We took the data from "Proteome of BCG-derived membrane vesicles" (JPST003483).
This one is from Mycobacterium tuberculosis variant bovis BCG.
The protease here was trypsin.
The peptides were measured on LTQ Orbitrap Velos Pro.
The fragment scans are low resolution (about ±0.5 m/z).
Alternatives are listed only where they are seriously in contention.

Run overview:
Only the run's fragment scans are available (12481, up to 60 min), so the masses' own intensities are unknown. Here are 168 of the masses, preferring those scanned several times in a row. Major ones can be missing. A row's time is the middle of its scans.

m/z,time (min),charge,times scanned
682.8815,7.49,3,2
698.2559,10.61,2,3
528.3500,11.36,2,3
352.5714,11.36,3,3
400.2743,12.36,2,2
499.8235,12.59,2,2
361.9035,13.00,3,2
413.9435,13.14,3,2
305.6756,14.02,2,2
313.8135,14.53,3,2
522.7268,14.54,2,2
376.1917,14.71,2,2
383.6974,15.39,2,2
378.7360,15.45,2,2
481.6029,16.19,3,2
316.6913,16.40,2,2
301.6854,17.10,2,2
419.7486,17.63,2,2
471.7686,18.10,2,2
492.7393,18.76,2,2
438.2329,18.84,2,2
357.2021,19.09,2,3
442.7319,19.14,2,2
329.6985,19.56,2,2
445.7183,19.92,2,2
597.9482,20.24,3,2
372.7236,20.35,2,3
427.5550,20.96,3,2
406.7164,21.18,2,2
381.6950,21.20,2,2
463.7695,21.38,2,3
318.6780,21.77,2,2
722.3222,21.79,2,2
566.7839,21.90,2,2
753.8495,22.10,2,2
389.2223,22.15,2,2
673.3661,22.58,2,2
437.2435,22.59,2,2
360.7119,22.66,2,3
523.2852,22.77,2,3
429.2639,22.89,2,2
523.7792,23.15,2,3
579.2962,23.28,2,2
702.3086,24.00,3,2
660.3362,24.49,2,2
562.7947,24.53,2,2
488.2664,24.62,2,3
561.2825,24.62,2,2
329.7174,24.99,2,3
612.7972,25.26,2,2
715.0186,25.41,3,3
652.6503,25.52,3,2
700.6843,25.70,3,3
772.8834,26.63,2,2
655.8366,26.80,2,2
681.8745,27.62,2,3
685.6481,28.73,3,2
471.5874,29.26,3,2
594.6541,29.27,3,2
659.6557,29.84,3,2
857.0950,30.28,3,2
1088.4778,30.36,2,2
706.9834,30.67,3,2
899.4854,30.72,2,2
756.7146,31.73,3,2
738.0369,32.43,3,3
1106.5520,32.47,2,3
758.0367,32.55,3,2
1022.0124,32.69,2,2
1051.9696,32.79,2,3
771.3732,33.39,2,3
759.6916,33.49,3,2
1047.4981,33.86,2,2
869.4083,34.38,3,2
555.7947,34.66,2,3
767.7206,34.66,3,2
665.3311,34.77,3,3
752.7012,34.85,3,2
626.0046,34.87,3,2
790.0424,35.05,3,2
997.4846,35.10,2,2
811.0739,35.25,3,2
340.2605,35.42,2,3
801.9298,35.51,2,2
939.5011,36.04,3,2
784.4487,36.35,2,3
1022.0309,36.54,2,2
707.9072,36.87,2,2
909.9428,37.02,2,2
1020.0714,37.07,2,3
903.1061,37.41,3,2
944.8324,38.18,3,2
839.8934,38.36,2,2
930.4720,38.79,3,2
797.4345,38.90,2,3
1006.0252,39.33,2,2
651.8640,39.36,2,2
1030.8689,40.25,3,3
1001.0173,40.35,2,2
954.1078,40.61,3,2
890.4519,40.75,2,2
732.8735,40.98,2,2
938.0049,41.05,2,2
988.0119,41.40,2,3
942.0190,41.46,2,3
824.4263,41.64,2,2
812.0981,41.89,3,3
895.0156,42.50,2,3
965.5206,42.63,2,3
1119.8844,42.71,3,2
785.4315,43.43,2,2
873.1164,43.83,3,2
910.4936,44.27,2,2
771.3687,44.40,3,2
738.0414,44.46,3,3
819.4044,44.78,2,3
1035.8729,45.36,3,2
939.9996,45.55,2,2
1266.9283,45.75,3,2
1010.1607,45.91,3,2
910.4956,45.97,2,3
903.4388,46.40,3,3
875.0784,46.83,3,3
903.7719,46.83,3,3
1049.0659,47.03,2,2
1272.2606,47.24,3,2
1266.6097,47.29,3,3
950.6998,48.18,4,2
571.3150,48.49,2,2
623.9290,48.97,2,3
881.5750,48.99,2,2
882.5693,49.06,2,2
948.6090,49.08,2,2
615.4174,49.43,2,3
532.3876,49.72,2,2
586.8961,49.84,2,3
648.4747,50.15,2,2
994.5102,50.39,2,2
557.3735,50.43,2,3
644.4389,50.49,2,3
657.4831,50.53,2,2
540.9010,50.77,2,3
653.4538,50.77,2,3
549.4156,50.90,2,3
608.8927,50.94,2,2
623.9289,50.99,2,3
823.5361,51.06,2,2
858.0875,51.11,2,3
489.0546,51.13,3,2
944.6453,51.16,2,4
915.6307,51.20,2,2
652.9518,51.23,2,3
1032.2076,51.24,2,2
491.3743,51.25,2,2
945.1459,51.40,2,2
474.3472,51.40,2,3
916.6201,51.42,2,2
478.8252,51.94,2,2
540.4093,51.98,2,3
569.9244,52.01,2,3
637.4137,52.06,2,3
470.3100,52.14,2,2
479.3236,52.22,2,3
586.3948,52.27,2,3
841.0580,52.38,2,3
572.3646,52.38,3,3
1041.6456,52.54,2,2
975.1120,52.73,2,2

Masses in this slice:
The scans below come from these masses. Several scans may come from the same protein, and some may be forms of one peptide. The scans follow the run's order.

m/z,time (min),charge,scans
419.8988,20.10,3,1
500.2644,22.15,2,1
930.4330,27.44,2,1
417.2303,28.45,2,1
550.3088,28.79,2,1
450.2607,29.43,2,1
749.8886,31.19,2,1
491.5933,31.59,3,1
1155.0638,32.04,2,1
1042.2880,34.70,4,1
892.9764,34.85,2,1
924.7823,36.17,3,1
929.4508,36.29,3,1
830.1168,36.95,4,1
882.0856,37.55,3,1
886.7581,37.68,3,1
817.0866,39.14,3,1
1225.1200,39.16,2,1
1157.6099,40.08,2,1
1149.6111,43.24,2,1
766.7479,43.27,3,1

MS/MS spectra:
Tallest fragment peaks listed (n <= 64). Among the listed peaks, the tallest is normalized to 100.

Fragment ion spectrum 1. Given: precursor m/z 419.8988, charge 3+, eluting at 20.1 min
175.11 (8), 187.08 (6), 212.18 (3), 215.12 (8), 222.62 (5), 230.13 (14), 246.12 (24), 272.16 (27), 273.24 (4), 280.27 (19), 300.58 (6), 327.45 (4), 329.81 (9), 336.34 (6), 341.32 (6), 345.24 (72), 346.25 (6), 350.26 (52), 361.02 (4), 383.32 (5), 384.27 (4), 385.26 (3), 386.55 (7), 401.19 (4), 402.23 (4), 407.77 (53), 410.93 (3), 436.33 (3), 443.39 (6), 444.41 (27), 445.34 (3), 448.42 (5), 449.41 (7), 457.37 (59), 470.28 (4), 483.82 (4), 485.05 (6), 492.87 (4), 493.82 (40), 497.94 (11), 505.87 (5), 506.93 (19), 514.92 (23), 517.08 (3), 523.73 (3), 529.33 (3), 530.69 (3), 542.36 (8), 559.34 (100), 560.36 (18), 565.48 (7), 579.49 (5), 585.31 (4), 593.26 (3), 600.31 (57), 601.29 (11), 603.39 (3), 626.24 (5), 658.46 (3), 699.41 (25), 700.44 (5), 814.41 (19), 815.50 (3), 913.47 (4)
Peak assignments:
y1 175.11
y3 444.41
y6 699.41
y6++ 350.26
y8++ 443.39
y9++ 493.82
y9+++ 329.81
y10++ 529.33
b3 272.16
b6 559.34
b6++ 280.27
b9 814.41
b9++ 407.77
b11++ 542.36
b5-H2O 470.28
y3 isotope 445.34
b6 isotope 560.36
y6 isotope 700.44
b9 isotope 815.50
Proposed sequence: Q[Deamidated]AATDALAALRR
Certainty: 80%

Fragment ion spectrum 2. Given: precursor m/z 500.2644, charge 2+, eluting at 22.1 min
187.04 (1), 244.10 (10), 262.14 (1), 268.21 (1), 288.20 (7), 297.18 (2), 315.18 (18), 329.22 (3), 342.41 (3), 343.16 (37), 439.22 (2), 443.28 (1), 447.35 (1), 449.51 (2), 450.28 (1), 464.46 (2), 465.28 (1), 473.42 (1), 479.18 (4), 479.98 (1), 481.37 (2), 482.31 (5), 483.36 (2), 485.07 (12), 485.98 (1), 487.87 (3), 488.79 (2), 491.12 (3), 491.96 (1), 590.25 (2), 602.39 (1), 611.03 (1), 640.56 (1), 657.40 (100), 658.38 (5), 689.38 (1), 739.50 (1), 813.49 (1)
Peak assignments:
y6 657.40
y6++ 329.22
b3 244.10
b4 343.16
a4 315.18
y6 isotope 658.38
Proposed sequence: DAGVPIANSR
Certainty: 99%

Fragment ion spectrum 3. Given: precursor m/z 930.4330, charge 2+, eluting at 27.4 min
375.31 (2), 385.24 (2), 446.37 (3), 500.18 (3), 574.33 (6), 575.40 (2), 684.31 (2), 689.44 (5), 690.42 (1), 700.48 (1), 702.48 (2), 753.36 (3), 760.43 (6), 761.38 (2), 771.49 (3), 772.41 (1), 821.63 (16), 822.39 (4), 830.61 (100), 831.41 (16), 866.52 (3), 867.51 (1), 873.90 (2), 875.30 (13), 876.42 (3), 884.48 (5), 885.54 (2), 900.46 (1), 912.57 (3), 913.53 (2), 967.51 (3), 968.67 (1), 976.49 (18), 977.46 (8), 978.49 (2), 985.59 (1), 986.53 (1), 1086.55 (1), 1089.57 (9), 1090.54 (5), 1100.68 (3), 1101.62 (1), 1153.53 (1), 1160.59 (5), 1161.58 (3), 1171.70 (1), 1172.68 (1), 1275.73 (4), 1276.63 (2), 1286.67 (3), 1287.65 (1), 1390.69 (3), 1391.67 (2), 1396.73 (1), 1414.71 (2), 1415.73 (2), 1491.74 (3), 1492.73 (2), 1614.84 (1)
Peak assignments:
y3 375.31
y4 446.37
y6 574.33
y7 689.44
y8 760.43
y9 875.30
y10 976.49
y11 1089.57
y12 1160.59
y13 1275.73
y14 1390.69
y15 1491.74
y17++ 830.61
y18++ 873.90
b8 771.49
b9 884.48
b10 985.59
b11 1100.68
b13 1286.67
b15 1414.71
y17-H2O++ 821.63
b8-H2O 753.36
b9-H2O 866.52
b10-H2O 967.51
b15-H2O 1396.73
y6 isotope 575.40
y7 isotope 690.42
y8 isotope 761.38
b8 isotope 772.41
b9-H2O isotope 867.51
y9 isotope 876.42
b9 isotope 885.54
b10-H2O isotope 968.67
y10 isotope 977.46
y11 isotope 1090.54
b11 isotope 1101.62
y12 isotope 1161.58
y13 isotope 1276.63
b13 isotope 1287.65
y14 isotope 1391.67
b15 isotope 1415.73
y15 isotope 1492.73
Proposed sequence: LSPATDDALTDADGAAEAR
Certainty: 99%

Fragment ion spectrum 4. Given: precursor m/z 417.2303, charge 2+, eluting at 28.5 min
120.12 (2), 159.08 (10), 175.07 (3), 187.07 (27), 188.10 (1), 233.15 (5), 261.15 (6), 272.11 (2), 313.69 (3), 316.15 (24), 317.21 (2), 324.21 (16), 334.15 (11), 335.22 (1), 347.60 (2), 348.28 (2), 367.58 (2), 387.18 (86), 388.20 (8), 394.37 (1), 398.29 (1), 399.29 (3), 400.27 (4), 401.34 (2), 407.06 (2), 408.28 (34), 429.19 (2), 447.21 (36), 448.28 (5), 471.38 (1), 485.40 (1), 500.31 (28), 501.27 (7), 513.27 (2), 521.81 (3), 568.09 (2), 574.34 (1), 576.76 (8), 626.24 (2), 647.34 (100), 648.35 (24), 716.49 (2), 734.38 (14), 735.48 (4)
Peak assignments:
y1 175.07
y3 387.18
y4 500.31
y5 647.34
y5++ 324.21
y6 734.38
y6++ 367.58
b2 187.07
b3 334.15
b4 447.21
y2-H2O 272.11
y6-H2O 716.49
b3-H2O 316.15
a2 159.08
precursor-H2O++ 408.28
y3 isotope 388.20
b4 isotope 448.28
y4 isotope 501.27
y5 isotope 648.35
y6 isotope 735.48
Proposed sequence: VSFIPDR
Certainty: 99%

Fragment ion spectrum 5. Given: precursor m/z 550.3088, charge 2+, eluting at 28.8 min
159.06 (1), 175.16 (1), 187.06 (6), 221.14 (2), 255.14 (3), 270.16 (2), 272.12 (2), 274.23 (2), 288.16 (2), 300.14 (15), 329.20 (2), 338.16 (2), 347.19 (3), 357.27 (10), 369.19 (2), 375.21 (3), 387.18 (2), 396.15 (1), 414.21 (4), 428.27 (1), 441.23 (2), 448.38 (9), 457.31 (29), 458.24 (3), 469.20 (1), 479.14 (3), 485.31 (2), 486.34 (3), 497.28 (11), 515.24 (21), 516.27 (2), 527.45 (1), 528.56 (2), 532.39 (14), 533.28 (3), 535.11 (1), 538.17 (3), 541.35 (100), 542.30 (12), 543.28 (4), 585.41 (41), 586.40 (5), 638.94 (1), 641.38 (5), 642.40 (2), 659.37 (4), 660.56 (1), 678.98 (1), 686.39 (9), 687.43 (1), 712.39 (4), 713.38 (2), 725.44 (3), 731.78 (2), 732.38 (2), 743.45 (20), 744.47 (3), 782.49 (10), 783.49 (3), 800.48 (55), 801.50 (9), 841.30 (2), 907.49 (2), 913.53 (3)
Peak assignments:
y1 175.16
y2 274.23
y3 375.21
y5 585.41
y6 686.39
y7 743.45
y8 800.48
y9 913.53
y9++ 457.31
b2 187.06
b3 300.14
b5 414.21
b6 515.24
y8-H2O 782.49
y9-H2O++ 448.38
b6-H2O 497.28
a3 272.12
b4 or y3-H2O 357.27
precursor-H2O++ 541.35
b6 isotope 516.27
y5 isotope 586.40
y6 isotope 687.43
y7 isotope 744.47
y8 isotope 801.50
Proposed sequence: DALGGTPLTVR
Certainty: 99%

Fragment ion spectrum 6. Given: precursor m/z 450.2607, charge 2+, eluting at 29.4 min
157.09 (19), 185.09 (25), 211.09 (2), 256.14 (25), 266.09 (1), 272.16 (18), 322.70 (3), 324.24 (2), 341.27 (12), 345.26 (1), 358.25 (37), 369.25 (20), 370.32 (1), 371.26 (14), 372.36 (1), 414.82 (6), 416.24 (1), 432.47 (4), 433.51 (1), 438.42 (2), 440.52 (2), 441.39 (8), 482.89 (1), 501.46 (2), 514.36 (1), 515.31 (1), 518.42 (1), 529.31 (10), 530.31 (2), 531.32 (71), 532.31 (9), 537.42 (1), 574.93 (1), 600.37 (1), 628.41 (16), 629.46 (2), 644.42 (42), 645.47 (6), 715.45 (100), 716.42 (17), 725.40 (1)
Peak assignments:
y2 272.16
y3 371.26
y4 531.32
y5 644.42
y5++ 322.70
y6 715.45
y6++ 358.25
y7++ 414.82
b2 185.09
b3 256.14
b4 369.25
b5 529.31
b6 628.41
b7 725.40
a4 341.27
y1-H2O or a2 157.09
precursor-H2O++ 441.39
b4 isotope 370.32
y3 isotope 372.36
b5 isotope 530.31
y4 isotope 532.31
b6 isotope 629.46
y5 isotope 645.47
y6 isotope 716.42
Proposed sequence: ALALC[Carbamidomethyl]VPR
Certainty: 99%

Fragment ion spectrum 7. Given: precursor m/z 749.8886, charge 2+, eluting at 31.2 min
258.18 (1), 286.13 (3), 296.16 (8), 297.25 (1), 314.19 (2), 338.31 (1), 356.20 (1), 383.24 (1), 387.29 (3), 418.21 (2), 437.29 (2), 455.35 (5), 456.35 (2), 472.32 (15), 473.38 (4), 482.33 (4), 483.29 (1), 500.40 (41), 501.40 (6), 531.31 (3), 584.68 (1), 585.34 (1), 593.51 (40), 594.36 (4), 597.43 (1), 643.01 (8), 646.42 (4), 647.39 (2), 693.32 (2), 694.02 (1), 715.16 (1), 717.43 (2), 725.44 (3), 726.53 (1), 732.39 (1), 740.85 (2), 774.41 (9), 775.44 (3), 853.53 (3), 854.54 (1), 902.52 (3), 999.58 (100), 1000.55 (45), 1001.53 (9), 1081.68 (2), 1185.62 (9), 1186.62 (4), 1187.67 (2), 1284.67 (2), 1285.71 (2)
Peak assignments:
y4 531.31
y5 646.42
y7 774.41
y8 902.52
y9 999.58
y10 1185.62
y10++ 593.51
y11 1284.67
y11++ 643.01
y12++ 693.32
b3 314.19
b4 500.40
b5 597.43
b6 725.44
b8 853.53
b10 1081.68
b3-H2O 296.16
b4-H2O 482.33
a3 286.13
a4 472.32
b4-H2O isotope 483.29
b4 isotope 501.40
y5 isotope 647.39
b6 isotope 726.53
y7 isotope 775.44
b8 isotope 854.54
y9 isotope 1000.55
y10 isotope 1186.62
y11 isotope 1285.71
Proposed sequence: ITVWPQGADIQDR
Certainty: 99%

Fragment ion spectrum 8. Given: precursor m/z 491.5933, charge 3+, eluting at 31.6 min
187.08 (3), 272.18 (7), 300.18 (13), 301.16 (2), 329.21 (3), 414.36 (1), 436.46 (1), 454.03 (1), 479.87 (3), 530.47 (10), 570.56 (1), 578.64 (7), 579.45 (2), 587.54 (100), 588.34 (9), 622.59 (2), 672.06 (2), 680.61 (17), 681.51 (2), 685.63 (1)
Peak assignments:
y3 329.21
y9++ 530.47
y10++ 587.54
y11++ 680.61
b2 300.18
b3 414.36
y10-H2O++ 578.64
a2 272.18
Proposed sequence: LWNSTWDLKPGR
Certainty: 99%

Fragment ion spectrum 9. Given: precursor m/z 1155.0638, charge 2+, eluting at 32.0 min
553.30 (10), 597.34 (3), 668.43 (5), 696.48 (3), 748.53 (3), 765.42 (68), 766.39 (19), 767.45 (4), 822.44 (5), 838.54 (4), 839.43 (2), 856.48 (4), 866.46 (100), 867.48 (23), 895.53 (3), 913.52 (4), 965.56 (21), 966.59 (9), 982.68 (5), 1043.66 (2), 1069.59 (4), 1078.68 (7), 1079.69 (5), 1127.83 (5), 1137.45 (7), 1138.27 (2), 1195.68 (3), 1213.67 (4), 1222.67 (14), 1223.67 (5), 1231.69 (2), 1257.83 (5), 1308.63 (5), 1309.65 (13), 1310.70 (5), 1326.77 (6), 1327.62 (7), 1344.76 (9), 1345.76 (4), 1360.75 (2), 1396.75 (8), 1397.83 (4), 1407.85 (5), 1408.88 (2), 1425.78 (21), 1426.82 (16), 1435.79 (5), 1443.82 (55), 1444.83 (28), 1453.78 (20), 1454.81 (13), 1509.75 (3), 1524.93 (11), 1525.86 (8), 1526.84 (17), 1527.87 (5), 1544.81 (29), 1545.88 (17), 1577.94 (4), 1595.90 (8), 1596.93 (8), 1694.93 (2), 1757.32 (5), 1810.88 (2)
Peak assignments:
y4 553.30
y5 668.43
y6 765.42
y7 866.46
y8 965.56
y9 1078.68
y11 1222.67
y12 1309.65
y13 1396.75
y14 1453.78
y15 1524.93
y16 1595.90
y17 1694.93
b9 856.48
b10 913.52
b14 1231.69
b15 1344.76
b16 1443.82
b17 1544.81
y14-H2O 1435.79
y16-H2O 1577.94
b6-H2O 597.34
b7-H2O 696.48
b9-H2O 838.54
b10-H2O 895.53
b11-H2O 982.68
b12-H2O 1069.59
b14-H2O 1213.67
b15-H2O 1326.77
b16-H2O 1425.78
b17-H2O 1526.84
y6 isotope 766.39
b9-H2O isotope 839.43
y7 isotope 867.48
y8 isotope 966.59
y9 isotope 1079.69
y11 isotope 1223.67
y12 isotope 1310.70
b15 isotope 1345.76
y13 isotope 1397.83
b16-H2O isotope 1426.82
b16 isotope 1444.83
y14 isotope 1454.81
y15 isotope 1525.86
b17 isotope 1545.88
y16 isotope 1596.93
Proposed sequence: SVDVVDVAAGSSGSLVTPDSYQR
Certainty: 99%

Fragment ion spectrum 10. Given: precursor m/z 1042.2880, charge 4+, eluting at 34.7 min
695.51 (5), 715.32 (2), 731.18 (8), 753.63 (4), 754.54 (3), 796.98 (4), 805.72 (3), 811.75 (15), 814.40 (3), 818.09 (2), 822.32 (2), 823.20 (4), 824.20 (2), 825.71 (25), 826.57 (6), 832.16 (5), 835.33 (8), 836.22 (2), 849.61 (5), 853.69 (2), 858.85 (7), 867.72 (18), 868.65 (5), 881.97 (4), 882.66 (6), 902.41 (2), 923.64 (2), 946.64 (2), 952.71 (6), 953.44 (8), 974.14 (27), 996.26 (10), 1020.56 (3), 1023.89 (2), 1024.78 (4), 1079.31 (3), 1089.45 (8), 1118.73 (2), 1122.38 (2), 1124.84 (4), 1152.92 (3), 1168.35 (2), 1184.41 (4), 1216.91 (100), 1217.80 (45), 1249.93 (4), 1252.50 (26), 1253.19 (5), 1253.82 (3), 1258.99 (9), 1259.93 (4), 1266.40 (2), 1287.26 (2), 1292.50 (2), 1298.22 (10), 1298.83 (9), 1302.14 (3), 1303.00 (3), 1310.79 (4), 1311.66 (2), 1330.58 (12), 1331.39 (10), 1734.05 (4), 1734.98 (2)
Peak assignments: no assignments
Proposed sequence: no confident match

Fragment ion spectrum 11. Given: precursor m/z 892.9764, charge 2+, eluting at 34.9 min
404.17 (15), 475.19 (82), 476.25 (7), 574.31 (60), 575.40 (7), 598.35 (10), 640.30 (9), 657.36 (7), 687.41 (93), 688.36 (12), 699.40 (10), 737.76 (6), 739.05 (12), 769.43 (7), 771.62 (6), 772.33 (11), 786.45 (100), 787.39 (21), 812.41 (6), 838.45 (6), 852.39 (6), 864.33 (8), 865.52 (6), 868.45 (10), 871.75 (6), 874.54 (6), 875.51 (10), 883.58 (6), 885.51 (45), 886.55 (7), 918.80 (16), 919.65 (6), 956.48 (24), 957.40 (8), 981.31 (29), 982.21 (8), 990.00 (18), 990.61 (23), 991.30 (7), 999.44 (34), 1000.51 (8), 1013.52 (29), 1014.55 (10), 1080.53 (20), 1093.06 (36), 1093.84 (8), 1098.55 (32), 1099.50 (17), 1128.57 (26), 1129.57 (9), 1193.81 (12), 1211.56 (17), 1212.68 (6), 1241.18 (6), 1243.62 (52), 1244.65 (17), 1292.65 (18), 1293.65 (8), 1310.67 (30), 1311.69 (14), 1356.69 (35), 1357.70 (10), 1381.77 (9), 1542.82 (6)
Peak assignments:
y3 404.17
y4 475.19
y5 574.31
y6 687.41
y7 786.45
y8 885.51
y9 956.48
y10 1013.52
y11 1128.57
y12 1243.62
y13 1356.69
y15 1542.82
b6 657.36
b7 772.33
b10 999.44
b11 1098.55
b12 1211.56
b13 1310.67
b14 1381.77
y7-NH3 769.43
y8-NH3 868.45
b6-NH3 640.30
b8-NH3 812.41
b11-H2O 1080.53
b13-H2O 1292.65
y4 isotope 476.25
y5 isotope 575.40
y6 isotope 688.36
y7 isotope 787.39
y8 isotope 886.55
y9 isotope 957.40
b10 isotope 1000.51
y10 isotope 1014.55
b11 isotope 1099.50
y11 isotope 1129.57
b12 isotope 1212.68
y12 isotope 1244.65
b13-H2O isotope 1293.65
b13 isotope 1311.69
y13 isotope 1357.70
Proposed sequence: IESVLDDGAVVLVANDR
Certainty: 99%

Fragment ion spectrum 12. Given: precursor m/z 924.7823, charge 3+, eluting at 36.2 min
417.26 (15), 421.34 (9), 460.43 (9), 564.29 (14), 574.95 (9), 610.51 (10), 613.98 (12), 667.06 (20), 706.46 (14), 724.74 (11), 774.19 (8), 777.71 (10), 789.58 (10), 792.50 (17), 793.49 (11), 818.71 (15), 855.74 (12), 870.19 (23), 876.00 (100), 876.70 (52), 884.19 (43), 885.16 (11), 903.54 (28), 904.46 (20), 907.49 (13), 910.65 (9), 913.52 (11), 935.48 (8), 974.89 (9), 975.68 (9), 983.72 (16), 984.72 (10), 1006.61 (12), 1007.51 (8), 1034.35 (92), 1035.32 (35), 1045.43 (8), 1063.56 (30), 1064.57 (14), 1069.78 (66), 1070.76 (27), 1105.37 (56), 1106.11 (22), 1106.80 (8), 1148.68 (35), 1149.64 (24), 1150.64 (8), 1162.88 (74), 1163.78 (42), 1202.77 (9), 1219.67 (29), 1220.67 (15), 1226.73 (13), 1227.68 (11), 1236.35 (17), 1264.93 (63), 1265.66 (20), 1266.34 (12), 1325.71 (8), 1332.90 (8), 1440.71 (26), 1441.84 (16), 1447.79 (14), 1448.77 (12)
Peak assignments:
y4 460.43
y7 792.50
y10 1148.68
y10++ 574.95
y11 1219.67
y11++ 610.51
y12 1332.90
y12++ 667.06
y13 1447.79
y13++ 724.74
y14++ 774.19
y15++ 855.74
y16++ 884.19
y18++ 983.72
y19++ 1034.35
y20++ 1069.78
y21++ 1105.37
y22++ 1162.88
y23++ 1236.35
y24++ 1264.93
y25+++ 876.00
b5 564.29
b7 706.46
b9 935.48
b10 1006.61
b11 1063.56
b12 1226.73
b13 1325.71
b14 1440.71
b15++ 777.71
b17++ 870.19
y8-H2O 903.54
y17-H2O++ 910.65
b11-H2O 1045.43
a9 907.49
y7 isotope 793.49
b10 isotope 1007.51
b11 isotope 1064.57
y10 isotope 1149.64
y11 isotope 1220.67
b12 isotope 1227.68
b14 isotope 1441.84
y13 isotope 1448.77
Proposed sequence: FPGFDAATQAGYVDIANIEC[Carbamidomethyl]TAGQKK
Certainty: 99%

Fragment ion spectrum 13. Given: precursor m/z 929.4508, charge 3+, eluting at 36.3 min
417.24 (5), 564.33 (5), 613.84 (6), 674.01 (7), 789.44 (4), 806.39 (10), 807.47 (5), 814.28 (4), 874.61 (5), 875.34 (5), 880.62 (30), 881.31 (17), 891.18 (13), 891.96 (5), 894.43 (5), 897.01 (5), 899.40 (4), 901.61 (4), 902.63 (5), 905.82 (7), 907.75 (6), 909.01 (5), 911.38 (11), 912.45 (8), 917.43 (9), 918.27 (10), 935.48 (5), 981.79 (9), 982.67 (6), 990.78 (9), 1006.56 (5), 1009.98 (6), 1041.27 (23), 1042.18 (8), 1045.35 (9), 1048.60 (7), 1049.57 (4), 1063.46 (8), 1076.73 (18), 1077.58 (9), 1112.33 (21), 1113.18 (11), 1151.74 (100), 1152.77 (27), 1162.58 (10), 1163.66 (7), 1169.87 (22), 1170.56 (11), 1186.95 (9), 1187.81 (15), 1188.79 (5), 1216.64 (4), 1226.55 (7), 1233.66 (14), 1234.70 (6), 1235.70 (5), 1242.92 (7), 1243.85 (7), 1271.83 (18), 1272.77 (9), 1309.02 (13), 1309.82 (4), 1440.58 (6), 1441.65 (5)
Relative to scan 12, this peptide measures about 14.01 Da heavier. The peaks in common include that scan's b5, b10, b11, b12 and b14. Shifted by that mass, divided by the ion's charge: scan 12's y7 to 806.39, y10 to 1162.58, y11 to 1233.66, y12++ to 674.01, y16++ to 891.18.
Peak assignments:
y7 806.39
y9 1048.60
y10 1162.58
y11 1233.66
y12++ 674.01
y16++ 891.18
y19++ 1041.27
y20++ 1076.73
y21++ 1112.33
y22++ 1169.87
y24++ 1271.83
y25+++ 880.62
b5 564.33
b10 1006.56
b11 1063.46
b12 1226.55
b14 1440.58
y11-NH3 1216.64
b11-H2O 1045.35
y18++ or b19++ 990.78
y9 isotope 1049.57
y10 isotope 1163.66
y11 isotope 1234.70
b14 isotope 1441.65
Proposed sequence: FPGFDAATQAGYVDIANIEC[Propionamide]TAGQKK
Certainty: 70%

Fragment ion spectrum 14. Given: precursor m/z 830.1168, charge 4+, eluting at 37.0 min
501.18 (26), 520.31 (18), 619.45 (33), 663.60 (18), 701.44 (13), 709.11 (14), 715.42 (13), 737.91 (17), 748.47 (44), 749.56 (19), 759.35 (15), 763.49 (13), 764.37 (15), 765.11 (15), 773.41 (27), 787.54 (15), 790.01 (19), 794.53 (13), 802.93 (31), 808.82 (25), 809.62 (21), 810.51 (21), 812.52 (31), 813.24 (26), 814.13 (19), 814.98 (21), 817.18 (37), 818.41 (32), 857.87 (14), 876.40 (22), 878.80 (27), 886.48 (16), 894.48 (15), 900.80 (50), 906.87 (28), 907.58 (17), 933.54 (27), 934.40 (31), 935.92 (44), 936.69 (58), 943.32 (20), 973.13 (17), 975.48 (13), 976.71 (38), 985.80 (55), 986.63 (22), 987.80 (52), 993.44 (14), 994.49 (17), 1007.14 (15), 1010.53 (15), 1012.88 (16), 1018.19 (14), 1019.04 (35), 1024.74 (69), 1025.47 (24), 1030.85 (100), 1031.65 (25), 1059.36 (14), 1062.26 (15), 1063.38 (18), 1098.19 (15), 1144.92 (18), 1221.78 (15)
Peak assignments:
y5 520.31
y6 619.45
y7 748.47
y8 876.40
y9 933.54
y26+++ 987.80
y27+++ 1030.85
b6 763.49
b8 993.44
b16++ 1012.88
b21++ 1221.78
b8-H2O 975.48
y7 isotope 749.56
Proposed sequence: DIENQYETQITQIEHEVSSSGQEVQSSAK with an iron(III) ion in place of three protons (+52.911 Da) (unlocalised)
Certainty: 90%

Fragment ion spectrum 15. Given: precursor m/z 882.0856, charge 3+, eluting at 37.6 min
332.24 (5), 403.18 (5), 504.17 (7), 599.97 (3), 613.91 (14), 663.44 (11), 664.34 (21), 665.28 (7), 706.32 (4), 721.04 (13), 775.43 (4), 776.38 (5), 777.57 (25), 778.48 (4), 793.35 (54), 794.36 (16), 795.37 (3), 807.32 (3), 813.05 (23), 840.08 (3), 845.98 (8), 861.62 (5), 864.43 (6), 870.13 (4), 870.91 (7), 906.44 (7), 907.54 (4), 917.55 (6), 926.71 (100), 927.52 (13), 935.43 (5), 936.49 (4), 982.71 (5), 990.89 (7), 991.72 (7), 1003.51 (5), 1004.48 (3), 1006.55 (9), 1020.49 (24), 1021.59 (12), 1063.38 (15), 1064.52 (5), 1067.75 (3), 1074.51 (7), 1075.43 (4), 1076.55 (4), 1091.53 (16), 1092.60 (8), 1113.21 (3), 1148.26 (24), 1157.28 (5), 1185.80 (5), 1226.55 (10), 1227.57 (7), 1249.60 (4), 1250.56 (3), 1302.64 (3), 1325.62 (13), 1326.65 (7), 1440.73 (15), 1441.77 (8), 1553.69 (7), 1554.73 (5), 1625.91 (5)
Relative to scan 12, this peptide measures about 128.09 Da lighter. Recurring here: scan 12's b9, b10, b11, b12, b13, b14, b15++ and b17++. Shifted by that mass: that scan's y4 to 332.24 (y3 here), y7 to 664.34 (y6 here), y10 to 1020.49 (y9 here), y11 to 1091.53 (y10 here).
Peak assignments:
y3 332.24
y4 403.18
y6 664.34
y7 793.35
y8 906.44
y9 1020.49
y10 1091.53
b7 706.32
b8 807.32
b9 935.43
b10 1006.55
b11 1063.38
b12 1226.55
b12++ 613.91
b13 1325.62
b13++ 663.44
b14 1440.73
b14++ 721.04
b15 1553.69
b15++ 777.57
b16++ 813.05
b17++ 870.13
b18++ 926.71
b19++ 990.89
b22++ 1157.28
y7-H2O 775.43
y7-NH3 776.38
y9-NH3 1003.51
y10-NH3 1074.51
y12-NH3 1302.64
b22-H2O++ 1148.26
y6 isotope 665.28
y7 isotope 794.36
y8 isotope 907.54
b9 isotope 936.49
y9-NH3 isotope 1004.48
y9 isotope 1021.59
b11 isotope 1064.52
y10-NH3 isotope 1075.43
y10 isotope 1092.60
b12 isotope 1227.57
b13 isotope 1326.65
b14 isotope 1441.77
b15 isotope 1554.73
Proposed sequence: FPGFDAATQAGYVDIANIEC[Carbamidomethyl]TAGQK
Certainty: 99%

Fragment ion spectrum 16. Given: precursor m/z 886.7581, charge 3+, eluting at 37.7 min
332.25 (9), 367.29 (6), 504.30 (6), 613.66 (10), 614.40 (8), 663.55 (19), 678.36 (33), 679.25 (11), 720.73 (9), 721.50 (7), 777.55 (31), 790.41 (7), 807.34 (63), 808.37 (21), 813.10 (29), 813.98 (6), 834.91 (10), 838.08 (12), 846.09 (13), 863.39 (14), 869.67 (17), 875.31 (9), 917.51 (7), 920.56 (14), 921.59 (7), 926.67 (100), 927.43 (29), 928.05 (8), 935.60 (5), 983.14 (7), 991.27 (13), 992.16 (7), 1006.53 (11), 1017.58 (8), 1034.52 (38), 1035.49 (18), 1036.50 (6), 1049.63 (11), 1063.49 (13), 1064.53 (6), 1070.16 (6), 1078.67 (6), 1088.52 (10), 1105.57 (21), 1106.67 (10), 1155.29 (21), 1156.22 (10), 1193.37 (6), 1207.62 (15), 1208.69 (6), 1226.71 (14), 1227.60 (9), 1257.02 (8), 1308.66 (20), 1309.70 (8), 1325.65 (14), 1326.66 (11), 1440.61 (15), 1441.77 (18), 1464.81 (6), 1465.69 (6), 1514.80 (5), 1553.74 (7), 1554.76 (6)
Relative to scan 15, the neutral mass is about 14.02 Da heavier. The peaks in common include that scan's b13++, b14, b14++, b15, b15++, b16++, b19++ and y3. Moved by the same mass: scan 15's y6 to 678.36, y8 to 920.56, y9 to 1034.52, y10 to 1105.57.
Peak assignments:
y3 332.25
y5 504.30
y6 678.36
y8 920.56
y9 1034.52
y10 1105.57
y23++ 1207.62
b9 935.60
b10 1006.53
b11 1063.49
b12 1226.71
b12++ 613.66
b13 1325.65
b13++ 663.55
b14 1440.61
b14++ 720.73
b15 1553.74
b15++ 777.55
b16++ 813.10
b19++ 991.27
b24++ 1257.02
y9-NH3 1017.58
y10-NH3 1088.52
b13-NH3 1308.66
b22-H2O++ 1155.29
y7 or b8 807.34
y17++ or b18++ 926.67
y6 isotope 679.25
y8 isotope 921.59
y9 isotope 1035.49
b11 isotope 1064.53
y10 isotope 1106.67
b12 isotope 1227.60
b13-NH3 isotope 1309.70
b13 isotope 1326.66
b15 isotope 1554.76
Proposed sequence: FPGFDAATQAGYVDIANIEC[Propionamide]TAGQK
Certainty: 90%

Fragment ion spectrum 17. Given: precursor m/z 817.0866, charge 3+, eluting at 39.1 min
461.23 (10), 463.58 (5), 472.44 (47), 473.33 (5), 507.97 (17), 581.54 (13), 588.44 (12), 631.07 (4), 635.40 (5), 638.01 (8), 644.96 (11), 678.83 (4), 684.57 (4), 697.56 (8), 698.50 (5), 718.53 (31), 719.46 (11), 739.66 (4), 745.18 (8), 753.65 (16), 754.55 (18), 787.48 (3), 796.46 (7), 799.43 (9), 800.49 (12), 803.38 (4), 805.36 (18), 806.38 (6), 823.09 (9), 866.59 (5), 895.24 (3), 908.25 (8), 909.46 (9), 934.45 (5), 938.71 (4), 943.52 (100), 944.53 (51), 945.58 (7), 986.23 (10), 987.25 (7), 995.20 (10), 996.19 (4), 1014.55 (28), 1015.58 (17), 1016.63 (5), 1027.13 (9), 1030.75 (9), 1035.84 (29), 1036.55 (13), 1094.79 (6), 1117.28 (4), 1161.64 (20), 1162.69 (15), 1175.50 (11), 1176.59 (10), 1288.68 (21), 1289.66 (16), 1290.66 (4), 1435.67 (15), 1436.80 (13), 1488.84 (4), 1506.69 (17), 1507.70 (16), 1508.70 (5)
Peak assignments:
y4 461.23
y9 943.52
y9++ 472.44
y10 1014.55
y10++ 507.97
y11 1161.64
y11++ 581.54
y12++ 638.01
y15++ 823.09
y17++ 908.25
y20++ 1035.84
y21++ 1117.28
b6 635.40
b8 805.36
b9 934.45
b11 1175.50
b11++ 588.44
b12 1288.68
b12++ 644.96
b13 1435.67
b14 1506.69
b16++ 866.59
b18++ 938.71
b19++ 995.20
b20++ 1030.75
b21++ 1094.79
b14-H2O 1488.84
b19-H2O++ 986.23
b13++ or y7 718.53
b8 isotope 806.38
y9 isotope 944.53
y10 isotope 1015.58
y11 isotope 1162.69
b11 isotope 1176.59
b12 isotope 1289.66
b13 isotope 1436.80
b14 isotope 1507.70
Proposed sequence: TDYPSAGIEQLIFAPQGSLAQSR
Certainty: 99%

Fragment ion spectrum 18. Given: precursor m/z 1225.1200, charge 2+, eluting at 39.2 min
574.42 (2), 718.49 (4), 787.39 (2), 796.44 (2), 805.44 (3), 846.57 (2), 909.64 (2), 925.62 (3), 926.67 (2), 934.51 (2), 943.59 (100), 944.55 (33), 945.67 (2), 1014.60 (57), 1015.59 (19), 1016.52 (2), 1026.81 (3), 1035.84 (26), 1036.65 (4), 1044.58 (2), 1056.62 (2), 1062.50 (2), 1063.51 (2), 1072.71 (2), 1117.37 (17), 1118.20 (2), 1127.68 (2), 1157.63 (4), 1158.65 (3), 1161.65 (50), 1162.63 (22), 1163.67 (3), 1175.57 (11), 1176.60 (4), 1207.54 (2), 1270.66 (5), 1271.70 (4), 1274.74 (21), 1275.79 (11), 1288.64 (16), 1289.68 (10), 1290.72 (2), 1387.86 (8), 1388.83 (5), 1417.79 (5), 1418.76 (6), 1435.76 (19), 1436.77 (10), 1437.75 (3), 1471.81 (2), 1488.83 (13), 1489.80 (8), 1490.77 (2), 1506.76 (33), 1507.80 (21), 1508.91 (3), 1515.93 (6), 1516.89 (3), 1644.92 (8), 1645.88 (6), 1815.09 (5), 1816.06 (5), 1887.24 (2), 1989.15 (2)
The same neutral mass as scan 17, in a different charge state and at about the same time. Shared peaks include that scan's b12, b13, b14, y9, y10, y11, y20++ and y21++.
Peak assignments:
y5 574.42
y7 718.49
y8 846.57
y9 943.59
y10 1014.60
y11 1161.65
y12 1274.74
y13 1387.86
y14 1515.93
y15 1644.92
y17 1815.09
y20++ 1035.84
y21++ 1117.37
b8 805.44
b9 934.51
b10 1062.50
b11 1175.57
b12 1288.64
b13 1435.76
b14 1506.76
y9-H2O 925.62
b8-H2O 787.39
b10-H2O 1044.58
b11-H2O 1157.63
b12-H2O 1270.66
b13-H2O 1417.79
b13-NH3 1418.76
b14-H2O 1488.83
y9 isotope 944.55
y10 isotope 1015.59
y11 isotope 1162.63
b11 isotope 1176.60
y12 isotope 1275.79
b12 isotope 1289.68
y13 isotope 1388.83
b13 isotope 1436.77
b14 isotope 1507.80
y14 isotope 1516.89
y15 isotope 1645.88
y17 isotope 1816.06
Proposed sequence: TDYPSAGIEQLIFAPQGSLAQSR
Certainty: 99%

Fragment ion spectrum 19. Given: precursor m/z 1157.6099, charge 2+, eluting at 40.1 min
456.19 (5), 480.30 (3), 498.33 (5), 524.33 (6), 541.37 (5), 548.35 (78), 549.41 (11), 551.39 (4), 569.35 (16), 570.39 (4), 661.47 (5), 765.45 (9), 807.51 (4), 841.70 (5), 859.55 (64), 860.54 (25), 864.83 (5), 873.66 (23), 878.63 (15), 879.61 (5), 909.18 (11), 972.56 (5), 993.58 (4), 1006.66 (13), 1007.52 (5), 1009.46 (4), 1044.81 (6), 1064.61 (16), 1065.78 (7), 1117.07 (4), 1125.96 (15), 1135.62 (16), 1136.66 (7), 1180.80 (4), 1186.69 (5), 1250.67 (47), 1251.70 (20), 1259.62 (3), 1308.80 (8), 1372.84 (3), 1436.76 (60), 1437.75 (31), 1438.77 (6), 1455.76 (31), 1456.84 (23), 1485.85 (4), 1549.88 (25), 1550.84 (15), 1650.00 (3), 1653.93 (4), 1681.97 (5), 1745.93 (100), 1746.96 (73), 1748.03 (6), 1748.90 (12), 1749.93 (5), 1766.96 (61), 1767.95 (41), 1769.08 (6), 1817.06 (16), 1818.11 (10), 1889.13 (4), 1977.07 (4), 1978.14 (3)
Peak assignments:
y4 548.35
y5 661.47
y7 859.55
y8 1006.66
y9 1135.62
y10 1250.67
y11 1436.76
y12 1549.88
y14 1745.93
y14++ 873.66
y15 1817.06
y15++ 909.18
y18++ 1044.81
b5 498.33
b6 569.35
b8 765.45
b9 878.63
b10 1064.61
b12 1308.80
b13 1455.76
b15 1653.93
b16 1766.96
b18 1977.07
b5-H2O 480.30
b6-H2O 551.39
b16-H2O 1748.90
a6 541.37
y4 isotope 549.41
b6 isotope 570.39
b9 isotope 879.61
y8 isotope 1007.52
b10 isotope 1065.78
y9 isotope 1136.66
y10 isotope 1251.70
y11 isotope 1437.75
b13 isotope 1456.84
y12 isotope 1550.84
y14 isotope 1746.96
b16 isotope 1767.95
y15 isotope 1818.11
b18 isotope 1978.14
Proposed sequence: LLAEAAPVLWDEM[Oxidation]PTLPLYR
Certainty: 99%

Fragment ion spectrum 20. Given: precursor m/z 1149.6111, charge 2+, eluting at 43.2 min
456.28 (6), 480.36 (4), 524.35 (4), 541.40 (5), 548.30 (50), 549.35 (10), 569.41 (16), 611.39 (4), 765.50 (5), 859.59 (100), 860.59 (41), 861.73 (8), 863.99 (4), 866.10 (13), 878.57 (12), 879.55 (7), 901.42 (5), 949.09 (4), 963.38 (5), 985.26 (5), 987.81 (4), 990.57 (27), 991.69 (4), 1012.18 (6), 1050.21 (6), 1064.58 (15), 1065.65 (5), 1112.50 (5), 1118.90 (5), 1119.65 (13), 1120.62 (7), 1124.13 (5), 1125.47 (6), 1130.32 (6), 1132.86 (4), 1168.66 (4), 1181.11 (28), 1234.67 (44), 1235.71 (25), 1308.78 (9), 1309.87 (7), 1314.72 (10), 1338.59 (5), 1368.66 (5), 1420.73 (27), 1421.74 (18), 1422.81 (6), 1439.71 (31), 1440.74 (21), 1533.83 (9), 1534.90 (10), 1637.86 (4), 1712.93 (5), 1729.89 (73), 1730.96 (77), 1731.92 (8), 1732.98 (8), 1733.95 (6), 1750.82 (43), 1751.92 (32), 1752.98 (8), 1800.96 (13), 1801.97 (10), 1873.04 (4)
Against scan 19, the neutral mass is about 16.00 Da lighter. Shared peaks include scan 19's b6, b8, b9, b10, b12, y4 and y7. Moved by the same mass: that scan's b13 to 1439.71, b15 to 1637.86, b16 to 1750.82, y8 to 990.57, y9 to 1119.65.
Peak assignments:
y4 548.30
y7 859.59
y8 990.57
y9 1119.65
y10 1234.67
y11 1420.73
y12 1533.83
y14 1729.89
y15 1800.96
b6 569.41
b8 765.50
b9 878.57
b10 1064.58
b12 1308.78
b13 1439.71
b15 1637.86
b16 1750.82
y14-NH3 1712.93
b5-H2O 480.36
a6 541.40
y4 isotope 549.35
y7 isotope 860.59
b9 isotope 879.55
y8 isotope 991.69
b10 isotope 1065.65
y9 isotope 1120.62
y10 isotope 1235.71
b12 isotope 1309.87
b13 isotope 1440.74
y12 isotope 1534.90
y14 isotope 1730.96
b16 isotope 1751.92
y15 isotope 1801.97
Proposed sequence: LLAEAAPVLWDEMPTLPLYR
Certainty: 99%

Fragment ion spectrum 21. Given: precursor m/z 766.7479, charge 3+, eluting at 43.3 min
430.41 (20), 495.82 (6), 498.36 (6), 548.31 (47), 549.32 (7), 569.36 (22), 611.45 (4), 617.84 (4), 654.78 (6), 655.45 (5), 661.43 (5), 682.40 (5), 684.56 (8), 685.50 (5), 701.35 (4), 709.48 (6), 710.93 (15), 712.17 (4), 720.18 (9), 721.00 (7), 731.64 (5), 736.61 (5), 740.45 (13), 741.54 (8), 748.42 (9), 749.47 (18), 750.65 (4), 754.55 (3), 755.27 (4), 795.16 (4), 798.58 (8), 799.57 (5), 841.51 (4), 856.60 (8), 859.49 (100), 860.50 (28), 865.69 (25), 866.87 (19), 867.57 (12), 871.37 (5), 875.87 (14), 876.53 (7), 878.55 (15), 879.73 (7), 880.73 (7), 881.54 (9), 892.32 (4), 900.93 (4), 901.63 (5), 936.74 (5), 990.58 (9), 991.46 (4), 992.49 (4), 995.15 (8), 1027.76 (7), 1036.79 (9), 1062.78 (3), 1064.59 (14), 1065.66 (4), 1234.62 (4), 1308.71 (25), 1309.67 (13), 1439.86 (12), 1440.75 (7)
The same neutral mass as scan 20, in a different charge state and at about the same time. Shared peaks include that scan's b9, b10, b12, b13, y4, y7, y8 and y10.
Peak assignments:
y4 548.31
y5 661.43
y7 859.49
y7++ 430.41
y8 990.58
y8++ 495.82
y10 1234.62
y10++ 617.84
y11++ 710.93
y14++ 865.69
y15++ 900.93
y16++ 936.74
y18++ 1036.79
b5 498.36
b6 569.36
b9 878.55
b10 1064.59
b12 1308.71
b13 1439.86
b16++ 875.87
y7-H2O 841.51
b8-NH3 748.42
y4 isotope 549.32
b9 isotope 879.73
y8 isotope 991.46
b10 isotope 1065.66
b12 isotope 1309.67
b13 isotope 1440.75
Proposed sequence: LLAEAAPVLWDEMPTLPLYR
Certainty: 99%

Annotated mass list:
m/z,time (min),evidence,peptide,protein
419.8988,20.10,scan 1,Q[Deamidated]AATDALAALRR (uncertain),"helY, if the peptide is right"
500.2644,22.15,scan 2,DAGVPIANSR,Rv2585c (or a close relative)
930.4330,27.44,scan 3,LSPATDDALTDADGAAEAR,Rv2585c (or a close relative)
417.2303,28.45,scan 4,VSFIPDR,Rv2585c (or a close relative)
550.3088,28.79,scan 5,DALGGTPLTVR,Rv2585c (or a close relative)
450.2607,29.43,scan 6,ALALC[Carbamidomethyl]VPR,Rv2585c (or a close relative)
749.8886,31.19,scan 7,ITVWPQGADIQDR,Rv2585c (or a close relative)
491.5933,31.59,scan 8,LWNSTWDLKPGR,Rv2585c (or a close relative)
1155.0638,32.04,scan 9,SVDVVDVAAGSSGSLVTPDSYQR,Rv2585c (or a close relative)
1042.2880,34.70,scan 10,unknown,-
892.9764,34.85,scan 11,IESVLDDGAVVLVANDR,Rv2585c (or a close relative)
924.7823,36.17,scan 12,FPGFDAATQAGYVDIANIEC[Carbamidomethyl]TAGQKK,Rv2585c (or a close relative)
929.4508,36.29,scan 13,FPGFDAATQAGYVDIANIEC[Propionamide]TAGQKK (uncertain),"Rv2585c (or a close relative), if the peptide is right"
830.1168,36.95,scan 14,DIENQYETQITQIEHEVSSSGQEVQSSAK with an iron(III) ion in place of three protons (+52.911 Da) (unlocalised),"KRT9 of Homo sapiens (or a close relative), a contaminant"
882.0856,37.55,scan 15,FPGFDAATQAGYVDIANIEC[Carbamidomethyl]TAGQK,Rv2585c (or a close relative)
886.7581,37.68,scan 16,FPGFDAATQAGYVDIANIEC[Propionamide]TAGQK,Rv2585c (or a close relative)
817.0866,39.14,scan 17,TDYPSAGIEQLIFAPQGSLAQSR,Rv2585c (or a close relative)
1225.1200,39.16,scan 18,TDYPSAGIEQLIFAPQGSLAQSR,Rv2585c (or a close relative)
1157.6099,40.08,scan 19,LLAEAAPVLWDEM[Oxidation]PTLPLYR,Rv2585c (or a close relative)
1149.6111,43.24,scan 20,LLAEAAPVLWDEMPTLPLYR,Rv2585c (or a close relative)
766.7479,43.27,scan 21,LLAEAAPVLWDEMPTLPLYR,Rv2585c (or a close relative)

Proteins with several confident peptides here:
- Scans 2, 3, 4, 5, 6, 7, 8, 9, 11, 12, 15, 16, 17, 18, 19, 20 and 21: 13 peptides of Uncharacterized lipoprotein Rv2585c (Rv2585c, P9WL77). These scans cover residues 133-158, 161-167, 213-224, 241-257, 268-280, 285-330, 334-341, 347-375, 387-397 and 504-523 of its 557 residues. Each could also come from a close relative. Scan 13 may belong here too.